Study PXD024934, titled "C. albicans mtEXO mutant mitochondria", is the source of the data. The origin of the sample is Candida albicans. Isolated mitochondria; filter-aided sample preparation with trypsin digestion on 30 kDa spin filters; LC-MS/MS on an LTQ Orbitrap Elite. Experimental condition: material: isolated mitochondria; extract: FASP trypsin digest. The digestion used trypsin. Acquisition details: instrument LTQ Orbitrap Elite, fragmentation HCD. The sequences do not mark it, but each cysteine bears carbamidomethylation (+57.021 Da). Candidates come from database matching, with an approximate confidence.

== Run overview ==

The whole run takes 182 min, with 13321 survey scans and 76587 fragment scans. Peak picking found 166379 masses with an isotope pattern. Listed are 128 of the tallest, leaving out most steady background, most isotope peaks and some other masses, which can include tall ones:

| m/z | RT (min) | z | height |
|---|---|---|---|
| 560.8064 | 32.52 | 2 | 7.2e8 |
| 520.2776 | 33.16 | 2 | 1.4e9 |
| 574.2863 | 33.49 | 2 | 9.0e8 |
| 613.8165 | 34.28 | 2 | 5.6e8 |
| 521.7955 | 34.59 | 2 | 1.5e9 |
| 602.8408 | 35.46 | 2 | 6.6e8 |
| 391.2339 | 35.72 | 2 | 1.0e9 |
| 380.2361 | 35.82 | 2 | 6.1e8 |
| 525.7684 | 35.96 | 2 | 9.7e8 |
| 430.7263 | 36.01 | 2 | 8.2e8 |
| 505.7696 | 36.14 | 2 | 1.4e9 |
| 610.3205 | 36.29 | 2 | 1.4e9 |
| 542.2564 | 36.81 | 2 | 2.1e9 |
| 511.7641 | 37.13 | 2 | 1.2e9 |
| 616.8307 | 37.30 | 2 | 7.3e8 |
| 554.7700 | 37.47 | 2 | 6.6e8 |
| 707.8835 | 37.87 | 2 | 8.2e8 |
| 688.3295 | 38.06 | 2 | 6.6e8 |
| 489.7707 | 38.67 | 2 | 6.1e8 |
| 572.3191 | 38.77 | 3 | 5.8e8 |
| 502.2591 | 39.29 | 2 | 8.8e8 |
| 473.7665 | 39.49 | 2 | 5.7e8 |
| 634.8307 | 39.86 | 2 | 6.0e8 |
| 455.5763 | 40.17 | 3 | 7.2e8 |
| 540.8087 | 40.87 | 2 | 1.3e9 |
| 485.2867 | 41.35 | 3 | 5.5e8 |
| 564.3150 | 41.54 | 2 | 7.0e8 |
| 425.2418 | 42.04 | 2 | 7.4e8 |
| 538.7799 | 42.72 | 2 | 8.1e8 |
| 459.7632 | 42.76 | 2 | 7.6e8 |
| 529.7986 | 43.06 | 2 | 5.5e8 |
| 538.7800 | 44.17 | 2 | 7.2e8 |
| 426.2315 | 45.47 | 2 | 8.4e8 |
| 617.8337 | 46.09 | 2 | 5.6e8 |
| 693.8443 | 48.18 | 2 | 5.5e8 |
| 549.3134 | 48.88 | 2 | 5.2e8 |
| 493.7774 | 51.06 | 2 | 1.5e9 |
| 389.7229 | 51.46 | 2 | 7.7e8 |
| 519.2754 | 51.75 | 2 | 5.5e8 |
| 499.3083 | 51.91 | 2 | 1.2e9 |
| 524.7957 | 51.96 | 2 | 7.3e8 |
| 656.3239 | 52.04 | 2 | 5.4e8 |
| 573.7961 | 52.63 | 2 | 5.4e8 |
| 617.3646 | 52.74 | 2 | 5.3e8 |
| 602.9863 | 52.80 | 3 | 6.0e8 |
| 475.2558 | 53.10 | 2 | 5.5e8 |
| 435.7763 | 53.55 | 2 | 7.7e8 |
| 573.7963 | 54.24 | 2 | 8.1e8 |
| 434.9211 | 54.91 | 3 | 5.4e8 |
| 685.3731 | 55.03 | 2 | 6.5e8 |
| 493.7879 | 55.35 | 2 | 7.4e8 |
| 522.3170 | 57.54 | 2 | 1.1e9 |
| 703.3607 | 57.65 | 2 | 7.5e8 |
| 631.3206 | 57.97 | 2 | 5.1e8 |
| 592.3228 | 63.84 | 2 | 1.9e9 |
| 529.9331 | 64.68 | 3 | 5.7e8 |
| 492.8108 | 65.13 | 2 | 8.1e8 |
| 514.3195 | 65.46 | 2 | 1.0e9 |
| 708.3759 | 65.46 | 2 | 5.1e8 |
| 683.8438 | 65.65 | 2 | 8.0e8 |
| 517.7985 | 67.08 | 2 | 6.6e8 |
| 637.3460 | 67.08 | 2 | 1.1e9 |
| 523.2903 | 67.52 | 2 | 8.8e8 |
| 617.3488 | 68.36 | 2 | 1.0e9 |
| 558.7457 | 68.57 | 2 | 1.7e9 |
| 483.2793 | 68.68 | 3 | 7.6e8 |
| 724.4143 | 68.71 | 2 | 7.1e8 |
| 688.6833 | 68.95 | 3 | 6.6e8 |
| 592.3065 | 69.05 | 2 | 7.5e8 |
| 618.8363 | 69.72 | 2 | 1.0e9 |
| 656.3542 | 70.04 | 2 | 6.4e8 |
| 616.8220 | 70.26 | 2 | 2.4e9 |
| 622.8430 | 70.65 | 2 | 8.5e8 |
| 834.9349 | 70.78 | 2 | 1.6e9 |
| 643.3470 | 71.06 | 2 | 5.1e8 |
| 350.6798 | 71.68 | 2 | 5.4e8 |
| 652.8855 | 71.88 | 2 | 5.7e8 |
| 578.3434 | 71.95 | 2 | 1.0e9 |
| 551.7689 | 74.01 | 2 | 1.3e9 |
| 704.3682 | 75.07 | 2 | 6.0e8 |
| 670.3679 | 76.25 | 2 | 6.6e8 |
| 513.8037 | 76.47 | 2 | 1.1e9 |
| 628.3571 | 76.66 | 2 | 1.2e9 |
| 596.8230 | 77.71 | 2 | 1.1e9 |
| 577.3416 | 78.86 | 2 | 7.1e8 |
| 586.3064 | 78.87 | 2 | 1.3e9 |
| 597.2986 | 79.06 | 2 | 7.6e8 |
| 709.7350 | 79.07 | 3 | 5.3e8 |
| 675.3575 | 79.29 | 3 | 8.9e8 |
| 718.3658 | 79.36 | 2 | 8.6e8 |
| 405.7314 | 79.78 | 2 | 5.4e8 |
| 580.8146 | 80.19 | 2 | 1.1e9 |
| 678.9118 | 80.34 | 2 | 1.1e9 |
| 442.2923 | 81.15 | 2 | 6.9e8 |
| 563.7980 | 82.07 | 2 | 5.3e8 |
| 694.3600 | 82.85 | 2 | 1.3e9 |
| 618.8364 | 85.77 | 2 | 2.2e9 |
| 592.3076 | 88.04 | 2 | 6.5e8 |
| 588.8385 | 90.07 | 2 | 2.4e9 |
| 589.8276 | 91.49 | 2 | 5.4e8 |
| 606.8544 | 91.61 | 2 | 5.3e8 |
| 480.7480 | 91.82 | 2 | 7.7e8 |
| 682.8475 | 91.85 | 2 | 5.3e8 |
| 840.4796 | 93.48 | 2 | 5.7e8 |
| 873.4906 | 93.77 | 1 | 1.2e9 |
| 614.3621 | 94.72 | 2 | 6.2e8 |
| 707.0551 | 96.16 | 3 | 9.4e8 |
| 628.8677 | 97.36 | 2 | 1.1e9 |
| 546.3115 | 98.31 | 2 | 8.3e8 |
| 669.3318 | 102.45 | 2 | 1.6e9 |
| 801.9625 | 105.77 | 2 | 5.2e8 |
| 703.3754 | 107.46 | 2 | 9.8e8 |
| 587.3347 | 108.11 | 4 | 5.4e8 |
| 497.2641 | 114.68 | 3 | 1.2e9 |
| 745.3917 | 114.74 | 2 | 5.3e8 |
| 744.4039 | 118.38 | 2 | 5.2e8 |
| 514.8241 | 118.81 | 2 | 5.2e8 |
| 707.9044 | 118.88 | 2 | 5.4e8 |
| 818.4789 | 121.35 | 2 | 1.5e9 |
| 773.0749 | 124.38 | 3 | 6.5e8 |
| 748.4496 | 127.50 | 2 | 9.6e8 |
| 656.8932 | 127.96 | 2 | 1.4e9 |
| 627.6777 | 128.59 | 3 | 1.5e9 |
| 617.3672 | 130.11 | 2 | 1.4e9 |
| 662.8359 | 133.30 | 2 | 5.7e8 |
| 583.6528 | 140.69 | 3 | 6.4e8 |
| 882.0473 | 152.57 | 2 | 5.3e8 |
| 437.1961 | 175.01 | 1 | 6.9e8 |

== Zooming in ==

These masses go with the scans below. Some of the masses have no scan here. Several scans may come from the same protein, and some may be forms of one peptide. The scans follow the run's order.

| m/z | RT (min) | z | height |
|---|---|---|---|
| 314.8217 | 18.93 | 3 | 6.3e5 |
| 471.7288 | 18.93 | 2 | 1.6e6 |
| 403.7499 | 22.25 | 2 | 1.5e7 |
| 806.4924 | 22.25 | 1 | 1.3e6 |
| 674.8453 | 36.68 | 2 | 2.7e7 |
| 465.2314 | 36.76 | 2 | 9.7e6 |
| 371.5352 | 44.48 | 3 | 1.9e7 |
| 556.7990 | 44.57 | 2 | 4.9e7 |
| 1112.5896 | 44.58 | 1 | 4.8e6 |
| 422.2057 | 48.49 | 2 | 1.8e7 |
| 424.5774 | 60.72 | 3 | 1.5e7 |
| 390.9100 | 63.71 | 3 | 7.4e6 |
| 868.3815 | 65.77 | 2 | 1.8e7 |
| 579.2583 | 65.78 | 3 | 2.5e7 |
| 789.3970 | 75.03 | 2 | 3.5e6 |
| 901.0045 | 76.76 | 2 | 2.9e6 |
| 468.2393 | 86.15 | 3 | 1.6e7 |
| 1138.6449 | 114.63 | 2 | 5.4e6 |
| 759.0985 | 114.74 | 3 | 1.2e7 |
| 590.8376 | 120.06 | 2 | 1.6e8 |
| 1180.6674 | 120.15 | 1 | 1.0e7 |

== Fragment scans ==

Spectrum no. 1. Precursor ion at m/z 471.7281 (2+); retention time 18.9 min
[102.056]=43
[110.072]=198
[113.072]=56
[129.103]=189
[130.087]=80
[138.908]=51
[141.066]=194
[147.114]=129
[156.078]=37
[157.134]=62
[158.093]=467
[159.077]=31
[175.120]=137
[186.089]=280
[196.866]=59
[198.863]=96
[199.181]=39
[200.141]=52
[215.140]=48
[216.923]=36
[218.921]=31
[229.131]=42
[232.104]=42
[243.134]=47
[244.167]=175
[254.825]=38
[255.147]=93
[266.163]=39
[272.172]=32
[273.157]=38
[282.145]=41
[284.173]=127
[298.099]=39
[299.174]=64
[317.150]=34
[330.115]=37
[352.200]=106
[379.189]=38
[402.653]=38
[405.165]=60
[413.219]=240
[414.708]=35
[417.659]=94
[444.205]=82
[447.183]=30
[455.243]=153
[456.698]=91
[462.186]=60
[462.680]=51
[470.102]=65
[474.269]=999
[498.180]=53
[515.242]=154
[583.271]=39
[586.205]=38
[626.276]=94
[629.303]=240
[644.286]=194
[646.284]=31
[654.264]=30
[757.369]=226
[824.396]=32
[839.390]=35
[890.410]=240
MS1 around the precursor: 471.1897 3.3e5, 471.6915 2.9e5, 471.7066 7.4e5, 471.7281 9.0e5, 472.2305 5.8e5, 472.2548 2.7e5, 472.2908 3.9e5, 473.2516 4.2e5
Rank 1: NALEACHK
Confidence: 0.99
From: S-(hydroxymethyl)glutathione dehydrogenase (FDH3, A0A1D8PU61)
Identified fragments: 102.06 = imm(E), 110.07 = imm(H), 129.10 = y1-H2O, 130.09 = y1-NH3, 147.11 = y1, 158.09 = a2, 186.09 = b2, 266.16 = y2-H2O, 282.15 = b3-NH3, 284.17 = y2, 299.17 = b3, 379.19 = y6++, 414.71 = y7++, 444.21 = y3, 498.18 = internal EACH, 515.24 = y4, 626.28 = y5-H2O, 644.29 = y5, 757.37 = y6

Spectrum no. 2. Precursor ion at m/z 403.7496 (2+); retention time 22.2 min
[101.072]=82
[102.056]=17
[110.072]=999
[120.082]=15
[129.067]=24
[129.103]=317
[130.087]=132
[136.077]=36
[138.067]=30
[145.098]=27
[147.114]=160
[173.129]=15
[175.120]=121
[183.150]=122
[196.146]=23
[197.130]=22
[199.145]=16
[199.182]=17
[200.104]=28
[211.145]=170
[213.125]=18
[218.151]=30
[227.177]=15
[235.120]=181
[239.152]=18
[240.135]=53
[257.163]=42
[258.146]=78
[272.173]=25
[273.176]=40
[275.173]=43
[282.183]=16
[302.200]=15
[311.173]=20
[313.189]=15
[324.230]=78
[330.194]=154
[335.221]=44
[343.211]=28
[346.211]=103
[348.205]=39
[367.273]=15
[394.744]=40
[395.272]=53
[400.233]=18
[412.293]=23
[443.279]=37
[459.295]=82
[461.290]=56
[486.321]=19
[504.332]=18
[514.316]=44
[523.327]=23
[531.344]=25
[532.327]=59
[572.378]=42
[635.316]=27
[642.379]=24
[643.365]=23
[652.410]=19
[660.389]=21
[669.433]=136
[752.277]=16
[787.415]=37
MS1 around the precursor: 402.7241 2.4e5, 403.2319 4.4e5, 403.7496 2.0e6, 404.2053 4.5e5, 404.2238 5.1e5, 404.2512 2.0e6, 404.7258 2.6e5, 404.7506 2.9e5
Rank 1: HPLIAQK
Confidence: 0.99
From: NAD-dependent epimerase/dehydratase domain-containing protein (CAALFM_C301610WA, A0A1D8PJA6)
Identified fragments: 101.07 = imm(Q), 110.07 = imm(H), 129.10 = y1-H2O, 130.09 = y1-NH3, 147.11 = y1, 183.15 = internal PL-CO, 199.18 = internal LI-CO, 200.10 = internal AQ, 211.15 = internal PL, 227.18 = internal LI, 235.12 = b2, 257.16 = y2-H2O, 258.15 = y2-NH3, 275.17 = y2, 313.19 = internal IAQ, 324.23 = internal PLI, 330.19 = b3-H2O, 335.22 = y6++, 346.21 = y3, 348.21 = b3, 394.74 = p-H2O++, 443.28 = b4-H2O, 459.30 = y4, 461.29 = b4, 504.33 = a5, 514.32 = b5-H2O, 523.33 = internal PLIAQ, 532.33 = b5, 572.38 = y5, 642.38 = b6-H2O, 643.37 = b6-NH3, 652.41 = y6-NH3, 660.39 = b6, 669.43 = y6

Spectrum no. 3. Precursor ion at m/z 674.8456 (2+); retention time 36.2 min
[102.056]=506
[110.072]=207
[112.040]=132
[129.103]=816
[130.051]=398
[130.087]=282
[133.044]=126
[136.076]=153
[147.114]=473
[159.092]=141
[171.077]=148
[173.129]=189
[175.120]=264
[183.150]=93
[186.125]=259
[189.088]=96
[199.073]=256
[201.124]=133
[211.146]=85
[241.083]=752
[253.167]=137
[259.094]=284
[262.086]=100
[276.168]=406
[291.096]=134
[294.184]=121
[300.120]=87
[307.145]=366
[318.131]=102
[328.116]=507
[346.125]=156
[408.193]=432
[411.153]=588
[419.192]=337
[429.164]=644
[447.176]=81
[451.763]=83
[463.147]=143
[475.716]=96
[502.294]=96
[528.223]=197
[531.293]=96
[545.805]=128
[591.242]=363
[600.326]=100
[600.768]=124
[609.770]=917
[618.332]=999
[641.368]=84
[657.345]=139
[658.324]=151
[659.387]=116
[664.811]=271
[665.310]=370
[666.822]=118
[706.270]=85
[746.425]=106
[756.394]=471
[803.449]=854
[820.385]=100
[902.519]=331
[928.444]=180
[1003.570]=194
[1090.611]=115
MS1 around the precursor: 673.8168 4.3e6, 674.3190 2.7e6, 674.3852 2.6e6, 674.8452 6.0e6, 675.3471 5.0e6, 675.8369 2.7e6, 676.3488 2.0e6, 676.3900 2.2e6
Rank 1: (+42.01)-SESTVGKPITCK
Confidence: 0.99
From: S-(hydroxymethyl)glutathione dehydrogenase (FDH3, A0A1D8PU61)
Identified fragments: 102.06 = a1, 129.10 = y1-H2O, 130.05 = b1, 130.09 = y1-NH3, 133.04 = imm(C(cam)), 147.11 = y1, 171.08 = internal ST-H2O, 173.13 = internal TV-CO, 183.15 = internal PI-CO, 186.13 = internal GK, 189.09 = internal ST, 201.12 = internal TV, 211.15 = internal PI, 241.08 = b2-H2O, 259.09 = b2, 262.09 = internal TC, 307.15 = y2, 318.13 = a3, 328.12 = b3-H2O, 346.13 = b3, 408.19 = y3, 429.16 = b4-H2O, 447.18 = b4, 451.76 = y8++, 545.81 = y10++, 600.33 = y5-H2O, 618.33 = y5, 746.43 = y6, 803.45 = y7, 902.52 = y8, 1003.57 = y9

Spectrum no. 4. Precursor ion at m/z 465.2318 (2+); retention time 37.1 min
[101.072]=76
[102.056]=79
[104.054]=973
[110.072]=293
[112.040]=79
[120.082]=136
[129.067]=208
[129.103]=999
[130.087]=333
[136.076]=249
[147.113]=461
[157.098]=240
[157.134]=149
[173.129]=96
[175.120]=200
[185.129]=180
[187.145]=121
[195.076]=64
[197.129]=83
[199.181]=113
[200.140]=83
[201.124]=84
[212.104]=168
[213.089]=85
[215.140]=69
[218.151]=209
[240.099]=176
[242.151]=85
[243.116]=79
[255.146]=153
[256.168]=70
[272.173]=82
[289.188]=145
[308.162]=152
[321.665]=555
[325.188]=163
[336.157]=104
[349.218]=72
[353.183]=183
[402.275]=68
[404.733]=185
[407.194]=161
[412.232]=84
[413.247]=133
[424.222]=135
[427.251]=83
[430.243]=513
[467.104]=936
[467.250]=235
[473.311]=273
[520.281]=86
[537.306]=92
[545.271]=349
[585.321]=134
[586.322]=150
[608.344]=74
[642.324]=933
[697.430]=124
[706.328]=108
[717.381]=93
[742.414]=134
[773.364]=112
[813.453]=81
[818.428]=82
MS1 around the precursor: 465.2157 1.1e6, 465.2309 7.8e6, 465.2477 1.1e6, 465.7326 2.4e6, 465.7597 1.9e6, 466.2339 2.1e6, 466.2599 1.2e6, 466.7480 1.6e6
Rank 1: GVMPDGTPR
Confidence: 0.99
From: S-(hydroxymethyl)glutathione dehydrogenase (FDH3, A0A1D8PU61)
Identified fragments: 104.05 = imm(M), 129.10 = a2, 157.10 = b2, 175.12 = y1, 255.15 = y2-NH3, 272.17 = y2, 321.67 = y6++, 412.23 = y4-H2O, 430.24 = y4, 545.27 = y5, 642.32 = y6, 773.36 = y7

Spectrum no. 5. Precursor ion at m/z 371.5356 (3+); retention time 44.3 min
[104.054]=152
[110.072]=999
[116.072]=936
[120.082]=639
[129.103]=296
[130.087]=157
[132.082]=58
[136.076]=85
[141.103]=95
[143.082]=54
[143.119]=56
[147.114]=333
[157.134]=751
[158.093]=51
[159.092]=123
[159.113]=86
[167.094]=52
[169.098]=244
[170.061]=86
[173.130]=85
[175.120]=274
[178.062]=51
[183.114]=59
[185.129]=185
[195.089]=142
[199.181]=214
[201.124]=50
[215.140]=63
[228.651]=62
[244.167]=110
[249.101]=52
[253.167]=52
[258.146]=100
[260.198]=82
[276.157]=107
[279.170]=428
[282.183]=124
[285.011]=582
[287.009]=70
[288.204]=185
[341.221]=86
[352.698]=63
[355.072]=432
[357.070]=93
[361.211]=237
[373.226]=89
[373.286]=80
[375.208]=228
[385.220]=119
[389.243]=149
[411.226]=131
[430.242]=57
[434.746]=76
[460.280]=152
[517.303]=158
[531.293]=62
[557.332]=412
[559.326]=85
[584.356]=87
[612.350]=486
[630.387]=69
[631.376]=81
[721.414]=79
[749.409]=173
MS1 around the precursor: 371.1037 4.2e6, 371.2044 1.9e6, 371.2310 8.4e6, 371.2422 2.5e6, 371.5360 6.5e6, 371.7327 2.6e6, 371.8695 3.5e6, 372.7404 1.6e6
Rank 1: LRDVQHFTP
Confidence: 0.90
From: NAD-dependent epimerase/dehydratase domain-containing protein (CAALFM_C301610WA, A0A1D8PJA6)
Identified fragments: 110.07 = imm(H), 116.07 = y1, 120.08 = imm(F), 253.17 = b2-NH3, 375.21 = b6++, 385.22 = b3, 584.36 = a5, 612.35 = b5, 721.41 = a6, 749.41 = b6

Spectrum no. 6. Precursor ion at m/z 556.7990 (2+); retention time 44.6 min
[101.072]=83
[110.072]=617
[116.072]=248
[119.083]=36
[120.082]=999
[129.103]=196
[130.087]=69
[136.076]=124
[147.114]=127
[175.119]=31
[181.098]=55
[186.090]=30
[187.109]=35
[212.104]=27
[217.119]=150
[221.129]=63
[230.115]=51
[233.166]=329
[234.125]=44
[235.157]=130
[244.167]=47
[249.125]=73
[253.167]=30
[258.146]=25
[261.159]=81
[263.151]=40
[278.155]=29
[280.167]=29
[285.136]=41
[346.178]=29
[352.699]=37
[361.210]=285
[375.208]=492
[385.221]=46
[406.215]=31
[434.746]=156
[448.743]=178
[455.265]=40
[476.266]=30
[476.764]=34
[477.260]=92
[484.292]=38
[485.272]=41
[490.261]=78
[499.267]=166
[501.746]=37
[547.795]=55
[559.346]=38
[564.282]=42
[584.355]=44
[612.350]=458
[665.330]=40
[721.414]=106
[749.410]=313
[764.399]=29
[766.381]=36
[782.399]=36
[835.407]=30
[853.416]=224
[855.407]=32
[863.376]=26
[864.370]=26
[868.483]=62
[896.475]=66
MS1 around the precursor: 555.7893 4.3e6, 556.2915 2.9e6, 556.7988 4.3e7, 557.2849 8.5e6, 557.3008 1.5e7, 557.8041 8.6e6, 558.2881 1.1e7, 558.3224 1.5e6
Same neutral mass as scan 5, at another charge and at about the same time. Recurring here: scan 5's b3, b5, b6, b6++ and y1.
Rank 1: LRDVQHFTP
Confidence: 0.99
From: NAD-dependent epimerase/dehydratase domain-containing protein (CAALFM_C301610WA, A0A1D8PJA6)
Identified fragments: 101.07 = imm(Q), 110.07 = imm(H), 116.07 = y1, 120.08 = imm(F), 217.12 = y2, 221.13 = internal FT-CO, 249.13 = internal FT, 253.17 = b2-NH3, 285.14 = internal HF, 346.18 = y3-H2O, 375.21 = b6++, 385.22 = b3, 448.74 = b7++, 484.29 = b4, 490.26 = b8-H2O++, 499.27 = b8++, 547.80 = p-H2O++, 584.36 = a5, 612.35 = b5, 721.41 = a6, 749.41 = b6, 868.48 = a7, 896.48 = b7

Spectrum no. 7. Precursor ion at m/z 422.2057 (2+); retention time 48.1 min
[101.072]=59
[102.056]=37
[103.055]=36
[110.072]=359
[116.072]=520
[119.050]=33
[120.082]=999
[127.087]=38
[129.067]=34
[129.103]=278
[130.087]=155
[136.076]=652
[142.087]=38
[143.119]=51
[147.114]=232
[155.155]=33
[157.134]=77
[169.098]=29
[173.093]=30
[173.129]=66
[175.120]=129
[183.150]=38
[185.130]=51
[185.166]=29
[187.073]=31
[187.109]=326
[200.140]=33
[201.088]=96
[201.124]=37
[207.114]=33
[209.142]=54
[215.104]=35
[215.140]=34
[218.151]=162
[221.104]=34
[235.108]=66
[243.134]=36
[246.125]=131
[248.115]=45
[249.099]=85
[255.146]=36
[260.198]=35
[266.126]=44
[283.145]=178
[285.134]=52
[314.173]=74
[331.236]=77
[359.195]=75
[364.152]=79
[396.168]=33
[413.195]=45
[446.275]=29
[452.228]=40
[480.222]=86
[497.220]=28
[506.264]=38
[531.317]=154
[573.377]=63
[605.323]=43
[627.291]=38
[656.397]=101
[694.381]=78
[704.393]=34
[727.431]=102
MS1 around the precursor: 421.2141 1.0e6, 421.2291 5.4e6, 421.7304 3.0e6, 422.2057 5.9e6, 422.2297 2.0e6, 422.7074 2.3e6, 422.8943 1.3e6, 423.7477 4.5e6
Rank 1: no reliable match

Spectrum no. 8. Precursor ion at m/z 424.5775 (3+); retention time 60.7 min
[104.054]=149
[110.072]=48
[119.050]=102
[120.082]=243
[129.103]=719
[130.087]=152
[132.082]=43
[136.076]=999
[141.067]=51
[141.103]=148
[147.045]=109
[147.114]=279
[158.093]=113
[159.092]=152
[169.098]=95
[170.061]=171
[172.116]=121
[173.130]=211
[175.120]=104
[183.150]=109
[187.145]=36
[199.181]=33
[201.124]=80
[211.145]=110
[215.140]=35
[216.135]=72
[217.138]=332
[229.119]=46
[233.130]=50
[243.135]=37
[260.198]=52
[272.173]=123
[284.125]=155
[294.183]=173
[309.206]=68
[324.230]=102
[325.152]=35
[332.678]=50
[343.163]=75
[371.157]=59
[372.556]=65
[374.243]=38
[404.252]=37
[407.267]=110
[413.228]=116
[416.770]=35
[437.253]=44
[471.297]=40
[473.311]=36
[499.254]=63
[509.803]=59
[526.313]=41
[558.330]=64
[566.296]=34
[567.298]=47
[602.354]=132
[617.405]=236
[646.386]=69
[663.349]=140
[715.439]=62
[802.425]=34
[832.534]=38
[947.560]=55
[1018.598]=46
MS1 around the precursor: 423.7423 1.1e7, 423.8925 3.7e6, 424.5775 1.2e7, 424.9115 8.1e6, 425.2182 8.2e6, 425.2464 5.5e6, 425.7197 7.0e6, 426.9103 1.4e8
Rank 1: LKVEEFITHR
Confidence: 0.90
From: S-(hydroxymethyl)glutathione dehydrogenase (FDH3, A0A1D8PU61)
Identified fragments: 110.07 = imm(H), 120.08 = imm(F), 158.09 = y1-NH3, 175.12 = y1, 324.23 = b3-NH3, 413.23 = y3, 526.31 = y4, 802.43 = y6
Another precursor seems to contribute: MIEVNIK (2+, m/z 423.74): 147.11 = y1, 260.20 = y2, 374.24 = y3, 473.31 = y4, 602.35 = y5, 715.44 = y6

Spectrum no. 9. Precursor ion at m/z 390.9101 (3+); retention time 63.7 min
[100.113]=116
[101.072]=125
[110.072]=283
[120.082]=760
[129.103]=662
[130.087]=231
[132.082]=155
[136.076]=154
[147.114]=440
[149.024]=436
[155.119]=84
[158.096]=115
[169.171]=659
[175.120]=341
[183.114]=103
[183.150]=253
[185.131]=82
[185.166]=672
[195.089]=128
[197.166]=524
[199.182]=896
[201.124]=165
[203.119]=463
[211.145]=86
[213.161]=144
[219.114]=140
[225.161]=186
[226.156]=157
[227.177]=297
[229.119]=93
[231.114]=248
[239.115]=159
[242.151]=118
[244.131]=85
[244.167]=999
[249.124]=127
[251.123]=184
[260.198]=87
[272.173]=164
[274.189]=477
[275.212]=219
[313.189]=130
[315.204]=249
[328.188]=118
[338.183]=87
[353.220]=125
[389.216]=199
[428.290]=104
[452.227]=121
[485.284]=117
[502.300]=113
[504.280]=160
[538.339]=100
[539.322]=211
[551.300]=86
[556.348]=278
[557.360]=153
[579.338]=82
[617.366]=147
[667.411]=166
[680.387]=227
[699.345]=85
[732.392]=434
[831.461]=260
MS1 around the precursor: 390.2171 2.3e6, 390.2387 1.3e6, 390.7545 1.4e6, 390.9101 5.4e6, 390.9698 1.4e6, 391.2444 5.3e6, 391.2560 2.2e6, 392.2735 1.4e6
Rank 1: IILVDINDKK
Confidence: 0.99
From: S-(hydroxymethyl)glutathione dehydrogenase (FDH3, A0A1D8PU61)
Identified fragments: 129.10 = y1-H2O, 130.09 = y1-NH3, 147.11 = y1, 199.18 = a2, 227.18 = b2, 244.13 = y4-NH3++, 275.21 = y2, 328.19 = internal LVD, 504.28 = y4, 617.37 = y5, 732.39 = y6, 831.46 = y7

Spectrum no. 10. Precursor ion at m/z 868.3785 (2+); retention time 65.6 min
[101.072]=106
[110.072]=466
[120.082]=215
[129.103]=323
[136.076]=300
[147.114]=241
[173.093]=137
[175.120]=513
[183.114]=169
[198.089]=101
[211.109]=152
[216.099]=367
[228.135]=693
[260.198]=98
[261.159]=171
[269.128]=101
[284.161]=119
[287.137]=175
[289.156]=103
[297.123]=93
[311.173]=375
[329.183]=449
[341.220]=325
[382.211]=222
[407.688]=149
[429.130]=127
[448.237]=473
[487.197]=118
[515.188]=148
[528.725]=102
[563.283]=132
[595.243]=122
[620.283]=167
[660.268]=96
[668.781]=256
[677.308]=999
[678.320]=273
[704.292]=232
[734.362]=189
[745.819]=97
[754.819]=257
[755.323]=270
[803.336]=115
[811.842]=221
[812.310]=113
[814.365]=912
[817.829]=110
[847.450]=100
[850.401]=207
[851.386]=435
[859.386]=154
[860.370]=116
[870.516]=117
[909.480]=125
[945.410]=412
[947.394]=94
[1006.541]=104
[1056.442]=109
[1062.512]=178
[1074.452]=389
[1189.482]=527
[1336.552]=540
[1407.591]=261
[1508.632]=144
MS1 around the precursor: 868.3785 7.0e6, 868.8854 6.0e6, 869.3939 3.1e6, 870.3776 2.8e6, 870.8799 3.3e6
Rank 1: INTAFDEMHGGDCIR
Confidence: 0.90
From: S-(hydroxymethyl)glutathione dehydrogenase (FDH3, A0A1D8PU61)
Identified fragments: 110.07 = imm(H), 120.08 = imm(F), 173.09 = internal TA, 175.12 = y1, 198.09 = internal NT-H2O, 211.11 = b2-NH3, 216.10 = internal NT, 228.14 = b2, 269.13 = internal NTA-H2O, 287.14 = internal NTA, 311.17 = b3-H2O, 329.18 = b3, 382.21 = b4-H2O, 407.69 = y7++, 448.24 = y3, 528.73 = y9-H2O++, 595.24 = y10++, 620.28 = y5, 668.78 = y11++, 677.31 = y6, 704.29 = y12++, 745.82 = y13-H2O++, 754.82 = y13++, 755.32 = y13++ isotope, 803.34 = y14-NH3++, 811.84 = y14++, 814.37 = y7, 859.39 = p-H2O++, 945.41 = y8, 1056.44 = y9-H2O, 1074.45 = y9, 1189.48 = y10, 1336.55 = y11, 1407.59 = y12, 1508.63 = y13

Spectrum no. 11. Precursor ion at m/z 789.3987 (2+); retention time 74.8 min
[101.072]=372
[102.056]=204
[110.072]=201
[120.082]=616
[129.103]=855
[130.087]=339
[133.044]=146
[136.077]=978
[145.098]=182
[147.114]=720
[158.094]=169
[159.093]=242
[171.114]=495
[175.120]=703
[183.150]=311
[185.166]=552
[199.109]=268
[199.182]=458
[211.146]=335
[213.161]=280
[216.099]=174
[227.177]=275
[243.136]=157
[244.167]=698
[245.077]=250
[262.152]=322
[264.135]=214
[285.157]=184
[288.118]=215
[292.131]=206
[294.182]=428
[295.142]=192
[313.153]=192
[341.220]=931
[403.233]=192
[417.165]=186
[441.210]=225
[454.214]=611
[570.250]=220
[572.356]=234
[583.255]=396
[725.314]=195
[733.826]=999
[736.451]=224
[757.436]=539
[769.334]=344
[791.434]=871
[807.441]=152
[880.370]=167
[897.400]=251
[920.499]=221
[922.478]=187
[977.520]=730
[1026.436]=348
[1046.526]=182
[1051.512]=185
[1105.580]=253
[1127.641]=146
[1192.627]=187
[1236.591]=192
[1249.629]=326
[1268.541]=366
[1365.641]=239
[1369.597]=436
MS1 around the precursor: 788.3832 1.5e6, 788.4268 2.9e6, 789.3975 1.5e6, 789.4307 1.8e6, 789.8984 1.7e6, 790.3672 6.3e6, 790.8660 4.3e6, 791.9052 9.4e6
Rank 1: LVEGQEDQYLLDR
Confidence: 0.99
From: DNA-directed RNA polymerase III subunit RPC3 (RPC82, Q5A246)
Identified fragments: 101.07 = imm(Q), 102.06 = imm(E), 136.08 = imm(Y), 158.09 = y1-NH3, 175.12 = y1, 185.17 = a2, 213.16 = b2, 403.23 = y3, 807.44 = y6, 1051.51 = y8, 1236.59 = y10, 1365.64 = y11
Another precursor seems to contribute: IPTNQEQWECFK (2+, m/z 790.37): 147.11 = y1, 211.15 = b2, 294.18 = y2, 454.21 = y3, 583.26 = y4, 769.33 = y5, 897.40 = y6, 1026.44 = y7, 1268.54 = y9, 1369.60 = y10

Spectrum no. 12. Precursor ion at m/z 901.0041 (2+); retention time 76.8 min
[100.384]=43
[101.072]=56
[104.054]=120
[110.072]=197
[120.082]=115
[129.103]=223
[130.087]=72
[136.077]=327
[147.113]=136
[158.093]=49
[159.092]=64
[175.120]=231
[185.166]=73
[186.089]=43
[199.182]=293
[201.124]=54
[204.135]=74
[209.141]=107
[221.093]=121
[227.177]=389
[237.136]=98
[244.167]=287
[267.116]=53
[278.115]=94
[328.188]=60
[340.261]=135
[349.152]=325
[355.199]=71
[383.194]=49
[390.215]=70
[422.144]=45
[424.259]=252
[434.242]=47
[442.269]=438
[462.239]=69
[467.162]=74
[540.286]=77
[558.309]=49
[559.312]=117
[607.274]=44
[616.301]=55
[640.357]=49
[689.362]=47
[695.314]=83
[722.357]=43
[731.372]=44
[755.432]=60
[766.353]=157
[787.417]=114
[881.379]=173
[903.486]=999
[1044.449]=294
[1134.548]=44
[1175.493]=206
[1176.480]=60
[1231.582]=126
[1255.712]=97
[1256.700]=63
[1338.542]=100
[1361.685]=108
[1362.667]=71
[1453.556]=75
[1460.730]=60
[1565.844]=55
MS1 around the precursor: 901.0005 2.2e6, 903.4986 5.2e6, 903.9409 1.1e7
Rank 1: IILVDINDKKEEWGK as its M+1 isotope
Confidence: 0.90
From: S-(hydroxymethyl)glutathione dehydrogenase (FDH3, A0A1D8PU61)
Identified fragments: 129.10 = y1-H2O, 130.09 = y1-NH3, 147.11 = y1, 159.09 = imm(W), 199.18 = a2, 204.14 = y2, 227.18 = b2, 340.26 = b3, 390.22 = y3, 722.36 = y12-NH3++, 787.42 = y13++, 1361.69 = y11

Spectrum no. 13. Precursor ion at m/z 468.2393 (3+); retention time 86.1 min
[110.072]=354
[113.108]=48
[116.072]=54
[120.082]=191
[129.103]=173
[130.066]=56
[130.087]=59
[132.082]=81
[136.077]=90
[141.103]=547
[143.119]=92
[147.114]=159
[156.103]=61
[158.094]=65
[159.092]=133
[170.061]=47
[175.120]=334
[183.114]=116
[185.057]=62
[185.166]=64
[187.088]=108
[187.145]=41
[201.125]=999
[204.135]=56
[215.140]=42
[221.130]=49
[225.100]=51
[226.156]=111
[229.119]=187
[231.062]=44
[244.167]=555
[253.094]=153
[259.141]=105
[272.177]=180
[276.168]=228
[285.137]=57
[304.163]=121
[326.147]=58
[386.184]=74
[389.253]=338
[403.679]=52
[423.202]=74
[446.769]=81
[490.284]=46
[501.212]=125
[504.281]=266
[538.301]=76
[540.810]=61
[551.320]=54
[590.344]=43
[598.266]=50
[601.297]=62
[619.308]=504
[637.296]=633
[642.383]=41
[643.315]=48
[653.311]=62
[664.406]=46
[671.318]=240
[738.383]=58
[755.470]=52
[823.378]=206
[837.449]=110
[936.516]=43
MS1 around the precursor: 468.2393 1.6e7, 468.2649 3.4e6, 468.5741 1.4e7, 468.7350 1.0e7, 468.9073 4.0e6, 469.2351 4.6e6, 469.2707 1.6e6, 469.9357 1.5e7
Rank 1: TFHDLGIDDLTR
Confidence: 0.99
From: NAD-dependent epimerase/dehydratase domain-containing protein (CAALFM_C301610WA, A0A1D8PJA6)
Identified fragments: 110.07 = imm(H), 120.08 = imm(F), 158.09 = y1-NH3, 175.12 = y1, 221.13 = a2, 259.14 = y2-NH3, 276.17 = y2, 386.18 = b3, 389.25 = y3, 423.20 = internal HDLG, 501.21 = b4, 504.28 = y4, 601.30 = y5-H2O, 619.31 = y5, 653.31 = b6-H2O, 671.32 = b6

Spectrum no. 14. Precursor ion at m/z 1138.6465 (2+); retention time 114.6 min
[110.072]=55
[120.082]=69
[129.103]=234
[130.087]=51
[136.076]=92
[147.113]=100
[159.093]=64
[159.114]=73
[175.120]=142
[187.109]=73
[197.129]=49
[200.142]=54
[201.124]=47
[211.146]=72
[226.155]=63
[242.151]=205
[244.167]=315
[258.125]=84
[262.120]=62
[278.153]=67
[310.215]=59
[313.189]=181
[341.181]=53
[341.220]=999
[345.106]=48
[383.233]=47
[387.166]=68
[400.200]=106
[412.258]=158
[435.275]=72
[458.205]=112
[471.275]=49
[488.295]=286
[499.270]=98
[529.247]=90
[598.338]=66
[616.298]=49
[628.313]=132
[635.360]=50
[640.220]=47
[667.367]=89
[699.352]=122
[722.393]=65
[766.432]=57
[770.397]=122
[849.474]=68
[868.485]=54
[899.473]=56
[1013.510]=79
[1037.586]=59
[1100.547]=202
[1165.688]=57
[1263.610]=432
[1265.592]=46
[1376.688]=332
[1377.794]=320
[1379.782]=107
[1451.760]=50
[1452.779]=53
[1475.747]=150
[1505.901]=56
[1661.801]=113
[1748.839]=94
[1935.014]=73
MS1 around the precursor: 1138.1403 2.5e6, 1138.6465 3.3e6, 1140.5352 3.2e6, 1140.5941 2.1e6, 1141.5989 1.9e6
Rank 1: AAVAWEAAKPLVIEDVTVAPPK as its M+1 isotope
Confidence: 0.99
From: S-(hydroxymethyl)glutathione dehydrogenase (FDH3, A0A1D8PU61)
Identified fragments: 129.10 = y1-H2O, 130.09 = y1-NH3, 147.11 = y1, 159.09 = imm(W), 226.16 = y2-H2O, 242.15 = b3, 244.17 = y2, 310.22 = internal PLV, 313.19 = b4, 341.22 = y3, 387.17 = internal AWE, 412.26 = y4, 458.21 = internal AWEA, 471.28 = a5, 499.27 = b5, 628.31 = b6, 667.37 = internal PLVIED, 699.35 = b7, 1377.79 = y13, 1505.90 = y14

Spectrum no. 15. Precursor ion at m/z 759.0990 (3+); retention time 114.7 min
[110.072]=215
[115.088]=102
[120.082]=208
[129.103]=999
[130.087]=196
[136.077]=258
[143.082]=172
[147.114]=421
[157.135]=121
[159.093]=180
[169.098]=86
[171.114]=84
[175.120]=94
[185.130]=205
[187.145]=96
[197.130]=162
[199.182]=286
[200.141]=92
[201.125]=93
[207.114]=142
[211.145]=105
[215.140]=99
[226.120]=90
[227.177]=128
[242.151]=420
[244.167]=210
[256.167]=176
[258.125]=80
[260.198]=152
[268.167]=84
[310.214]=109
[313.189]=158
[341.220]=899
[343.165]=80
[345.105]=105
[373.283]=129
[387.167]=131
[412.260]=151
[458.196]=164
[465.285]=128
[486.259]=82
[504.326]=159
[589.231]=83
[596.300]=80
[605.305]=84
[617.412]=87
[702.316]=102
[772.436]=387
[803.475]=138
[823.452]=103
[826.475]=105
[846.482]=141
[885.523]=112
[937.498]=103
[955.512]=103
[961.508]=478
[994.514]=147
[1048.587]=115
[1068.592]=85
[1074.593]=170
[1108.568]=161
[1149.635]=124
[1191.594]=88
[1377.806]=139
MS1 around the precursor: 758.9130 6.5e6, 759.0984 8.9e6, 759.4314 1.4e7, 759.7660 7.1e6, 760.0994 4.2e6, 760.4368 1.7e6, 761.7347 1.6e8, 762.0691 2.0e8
Rank 1: AAVAWEAAKPLVIEDVTVAPPK
Confidence: 0.99
From: S-(hydroxymethyl)glutathione dehydrogenase (FDH3, A0A1D8PU61)
Identified fragments: 115.09 = a2, 129.10 = y1-H2O, 130.09 = y1-NH3, 143.08 = b2, 147.11 = y1, 159.09 = imm(W), 171.11 = y3++, 242.15 = b3, 244.17 = y2, 256.17 = y5++, 268.17 = internal VAP, 310.21 = internal PLV, 313.19 = b4, 341.22 = y3, 387.17 = internal AWE, 412.26 = y4, 823.45 = b16-H2O++, 826.48 = y8, 937.50 = y9-H2O, 955.51 = y9, 1068.59 = y10, 1377.81 = y13

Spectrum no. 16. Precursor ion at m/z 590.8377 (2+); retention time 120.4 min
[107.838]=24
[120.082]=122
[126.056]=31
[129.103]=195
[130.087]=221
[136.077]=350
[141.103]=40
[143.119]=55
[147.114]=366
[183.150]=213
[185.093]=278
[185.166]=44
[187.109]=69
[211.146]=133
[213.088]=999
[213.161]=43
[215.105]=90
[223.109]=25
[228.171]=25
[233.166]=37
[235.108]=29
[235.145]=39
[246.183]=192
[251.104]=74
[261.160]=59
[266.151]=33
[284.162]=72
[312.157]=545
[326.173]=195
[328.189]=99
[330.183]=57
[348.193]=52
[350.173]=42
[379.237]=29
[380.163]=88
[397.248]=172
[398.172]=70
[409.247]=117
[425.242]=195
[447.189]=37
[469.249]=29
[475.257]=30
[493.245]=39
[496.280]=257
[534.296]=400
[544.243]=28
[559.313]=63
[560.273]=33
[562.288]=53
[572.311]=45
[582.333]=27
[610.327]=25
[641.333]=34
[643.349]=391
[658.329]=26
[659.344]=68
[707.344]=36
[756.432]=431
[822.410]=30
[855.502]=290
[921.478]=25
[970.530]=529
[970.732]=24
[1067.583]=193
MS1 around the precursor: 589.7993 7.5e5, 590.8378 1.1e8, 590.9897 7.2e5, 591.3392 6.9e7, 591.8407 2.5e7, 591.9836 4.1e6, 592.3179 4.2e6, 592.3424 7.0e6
Rank 1: LPDVLFSYVK
Confidence: 0.99
From: NAD-dependent epimerase/dehydratase domain-containing protein (CAALFM_C301610WA, A0A1D8PJA6)
Identified fragments: 120.08 = imm(F), 129.10 = y1-H2O, 130.09 = y1-NH3, 136.08 = imm(Y), 147.11 = y1, 183.15 = a2, 185.09 = internal PD-CO, 185.17 = internal VL-CO, 187.11 = internal DV-CO, 211.15 = b2, 213.09 = internal PD, 213.16 = internal VL, 215.11 = internal DV, 223.11 = internal SY-CO, 228.17 = y2-H2O, 233.17 = internal LF-CO, 235.11 = internal FS, 246.18 = y2, 251.10 = internal SY, 261.16 = internal LF, 312.16 = internal PDV, 326.17 = b3, 328.19 = internal DVL, 330.18 = internal LFS-H2O, 348.19 = internal LFS, 350.17 = internal SYV, 380.16 = internal FSY-H2O, 397.25 = a4, 398.17 = internal FSY, 409.25 = y3, 425.24 = b4, 475.26 = internal DVLF, 496.28 = y4, 534.30 = y9++, 572.31 = internal PDVLF, 643.35 = y5, 659.34 = internal PDVLFS, 756.43 = y6, 855.50 = y7, 970.53 = y8, 1067.58 = y9

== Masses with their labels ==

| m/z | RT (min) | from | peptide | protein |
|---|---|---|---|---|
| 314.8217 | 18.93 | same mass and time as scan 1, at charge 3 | NALEACHK | FDH3 |
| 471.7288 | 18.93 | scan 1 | NALEACHK | FDH3 |
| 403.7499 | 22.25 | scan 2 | HPLIAQK | NAD-dependent epimerase/dehydratase domain-containing protein (A0A1D8PJA6) |
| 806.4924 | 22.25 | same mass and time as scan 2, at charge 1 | HPLIAQK | NAD-dependent epimerase/dehydratase domain-containing protein (A0A1D8PJA6) |
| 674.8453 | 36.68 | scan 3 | (+42.01)-SESTVGKPITCK | FDH3 |
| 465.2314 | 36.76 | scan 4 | GVMPDGTPR | FDH3 |
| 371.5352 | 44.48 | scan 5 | LRDVQHFTP | NAD-dependent epimerase/dehydratase domain-containing protein (A0A1D8PJA6) |
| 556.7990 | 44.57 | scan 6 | LRDVQHFTP | NAD-dependent epimerase/dehydratase domain-containing protein (A0A1D8PJA6) |
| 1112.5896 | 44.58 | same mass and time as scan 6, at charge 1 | LRDVQHFTP | NAD-dependent epimerase/dehydratase domain-containing protein (A0A1D8PJA6) |
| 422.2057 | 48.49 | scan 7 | unknown | - |
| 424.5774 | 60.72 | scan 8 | LKVEEFITHR | FDH3 |
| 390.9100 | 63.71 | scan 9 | IILVDINDKK | FDH3 |
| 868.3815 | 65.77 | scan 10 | INTAFDEMHGGDCIR | FDH3 |
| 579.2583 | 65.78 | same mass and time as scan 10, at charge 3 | INTAFDEMHGGDCIR | FDH3 |
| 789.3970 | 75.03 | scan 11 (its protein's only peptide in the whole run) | LVEGQEDQYLLDR | RPC82 (rests on one peptide) |
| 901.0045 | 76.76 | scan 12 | IILVDINDKKEEWGK as its M+1 isotope | FDH3 |
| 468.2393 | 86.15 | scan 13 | TFHDLGIDDLTR | NAD-dependent epimerase/dehydratase domain-containing protein (A0A1D8PJA6) |
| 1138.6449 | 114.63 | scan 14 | AAVAWEAAKPLVIEDVTVAPPK as its M+1 isotope | FDH3 |
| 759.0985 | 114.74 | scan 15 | AAVAWEAAKPLVIEDVTVAPPK | FDH3 |
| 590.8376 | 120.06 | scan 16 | LPDVLFSYVK | NAD-dependent epimerase/dehydratase domain-containing protein (A0A1D8PJA6) |
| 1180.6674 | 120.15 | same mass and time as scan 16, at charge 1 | LPDVLFSYVK | NAD-dependent epimerase/dehydratase domain-containing protein (A0A1D8PJA6) |

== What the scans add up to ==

- Scans 1, 3, 4, 8, 9, 10, 12, 14 and 15: 8 peptides of S-(hydroxymethyl)glutathione dehydrogenase (FDH3, A0A1D8PU61). These scans cover residues 2-35, 125-133, 223-237, 283-290, 346-355 and 361-375 of its 381 residues.
- Scans 2, 5, 6, 13 and 16: 4 peptides of NAD-dependent epimerase/dehydratase domain-containing protein (CAALFM_C301610WA, A0A1D8PJA6). These scans cover residues 336-357, 361-367 and 378-386 of its 386 residues.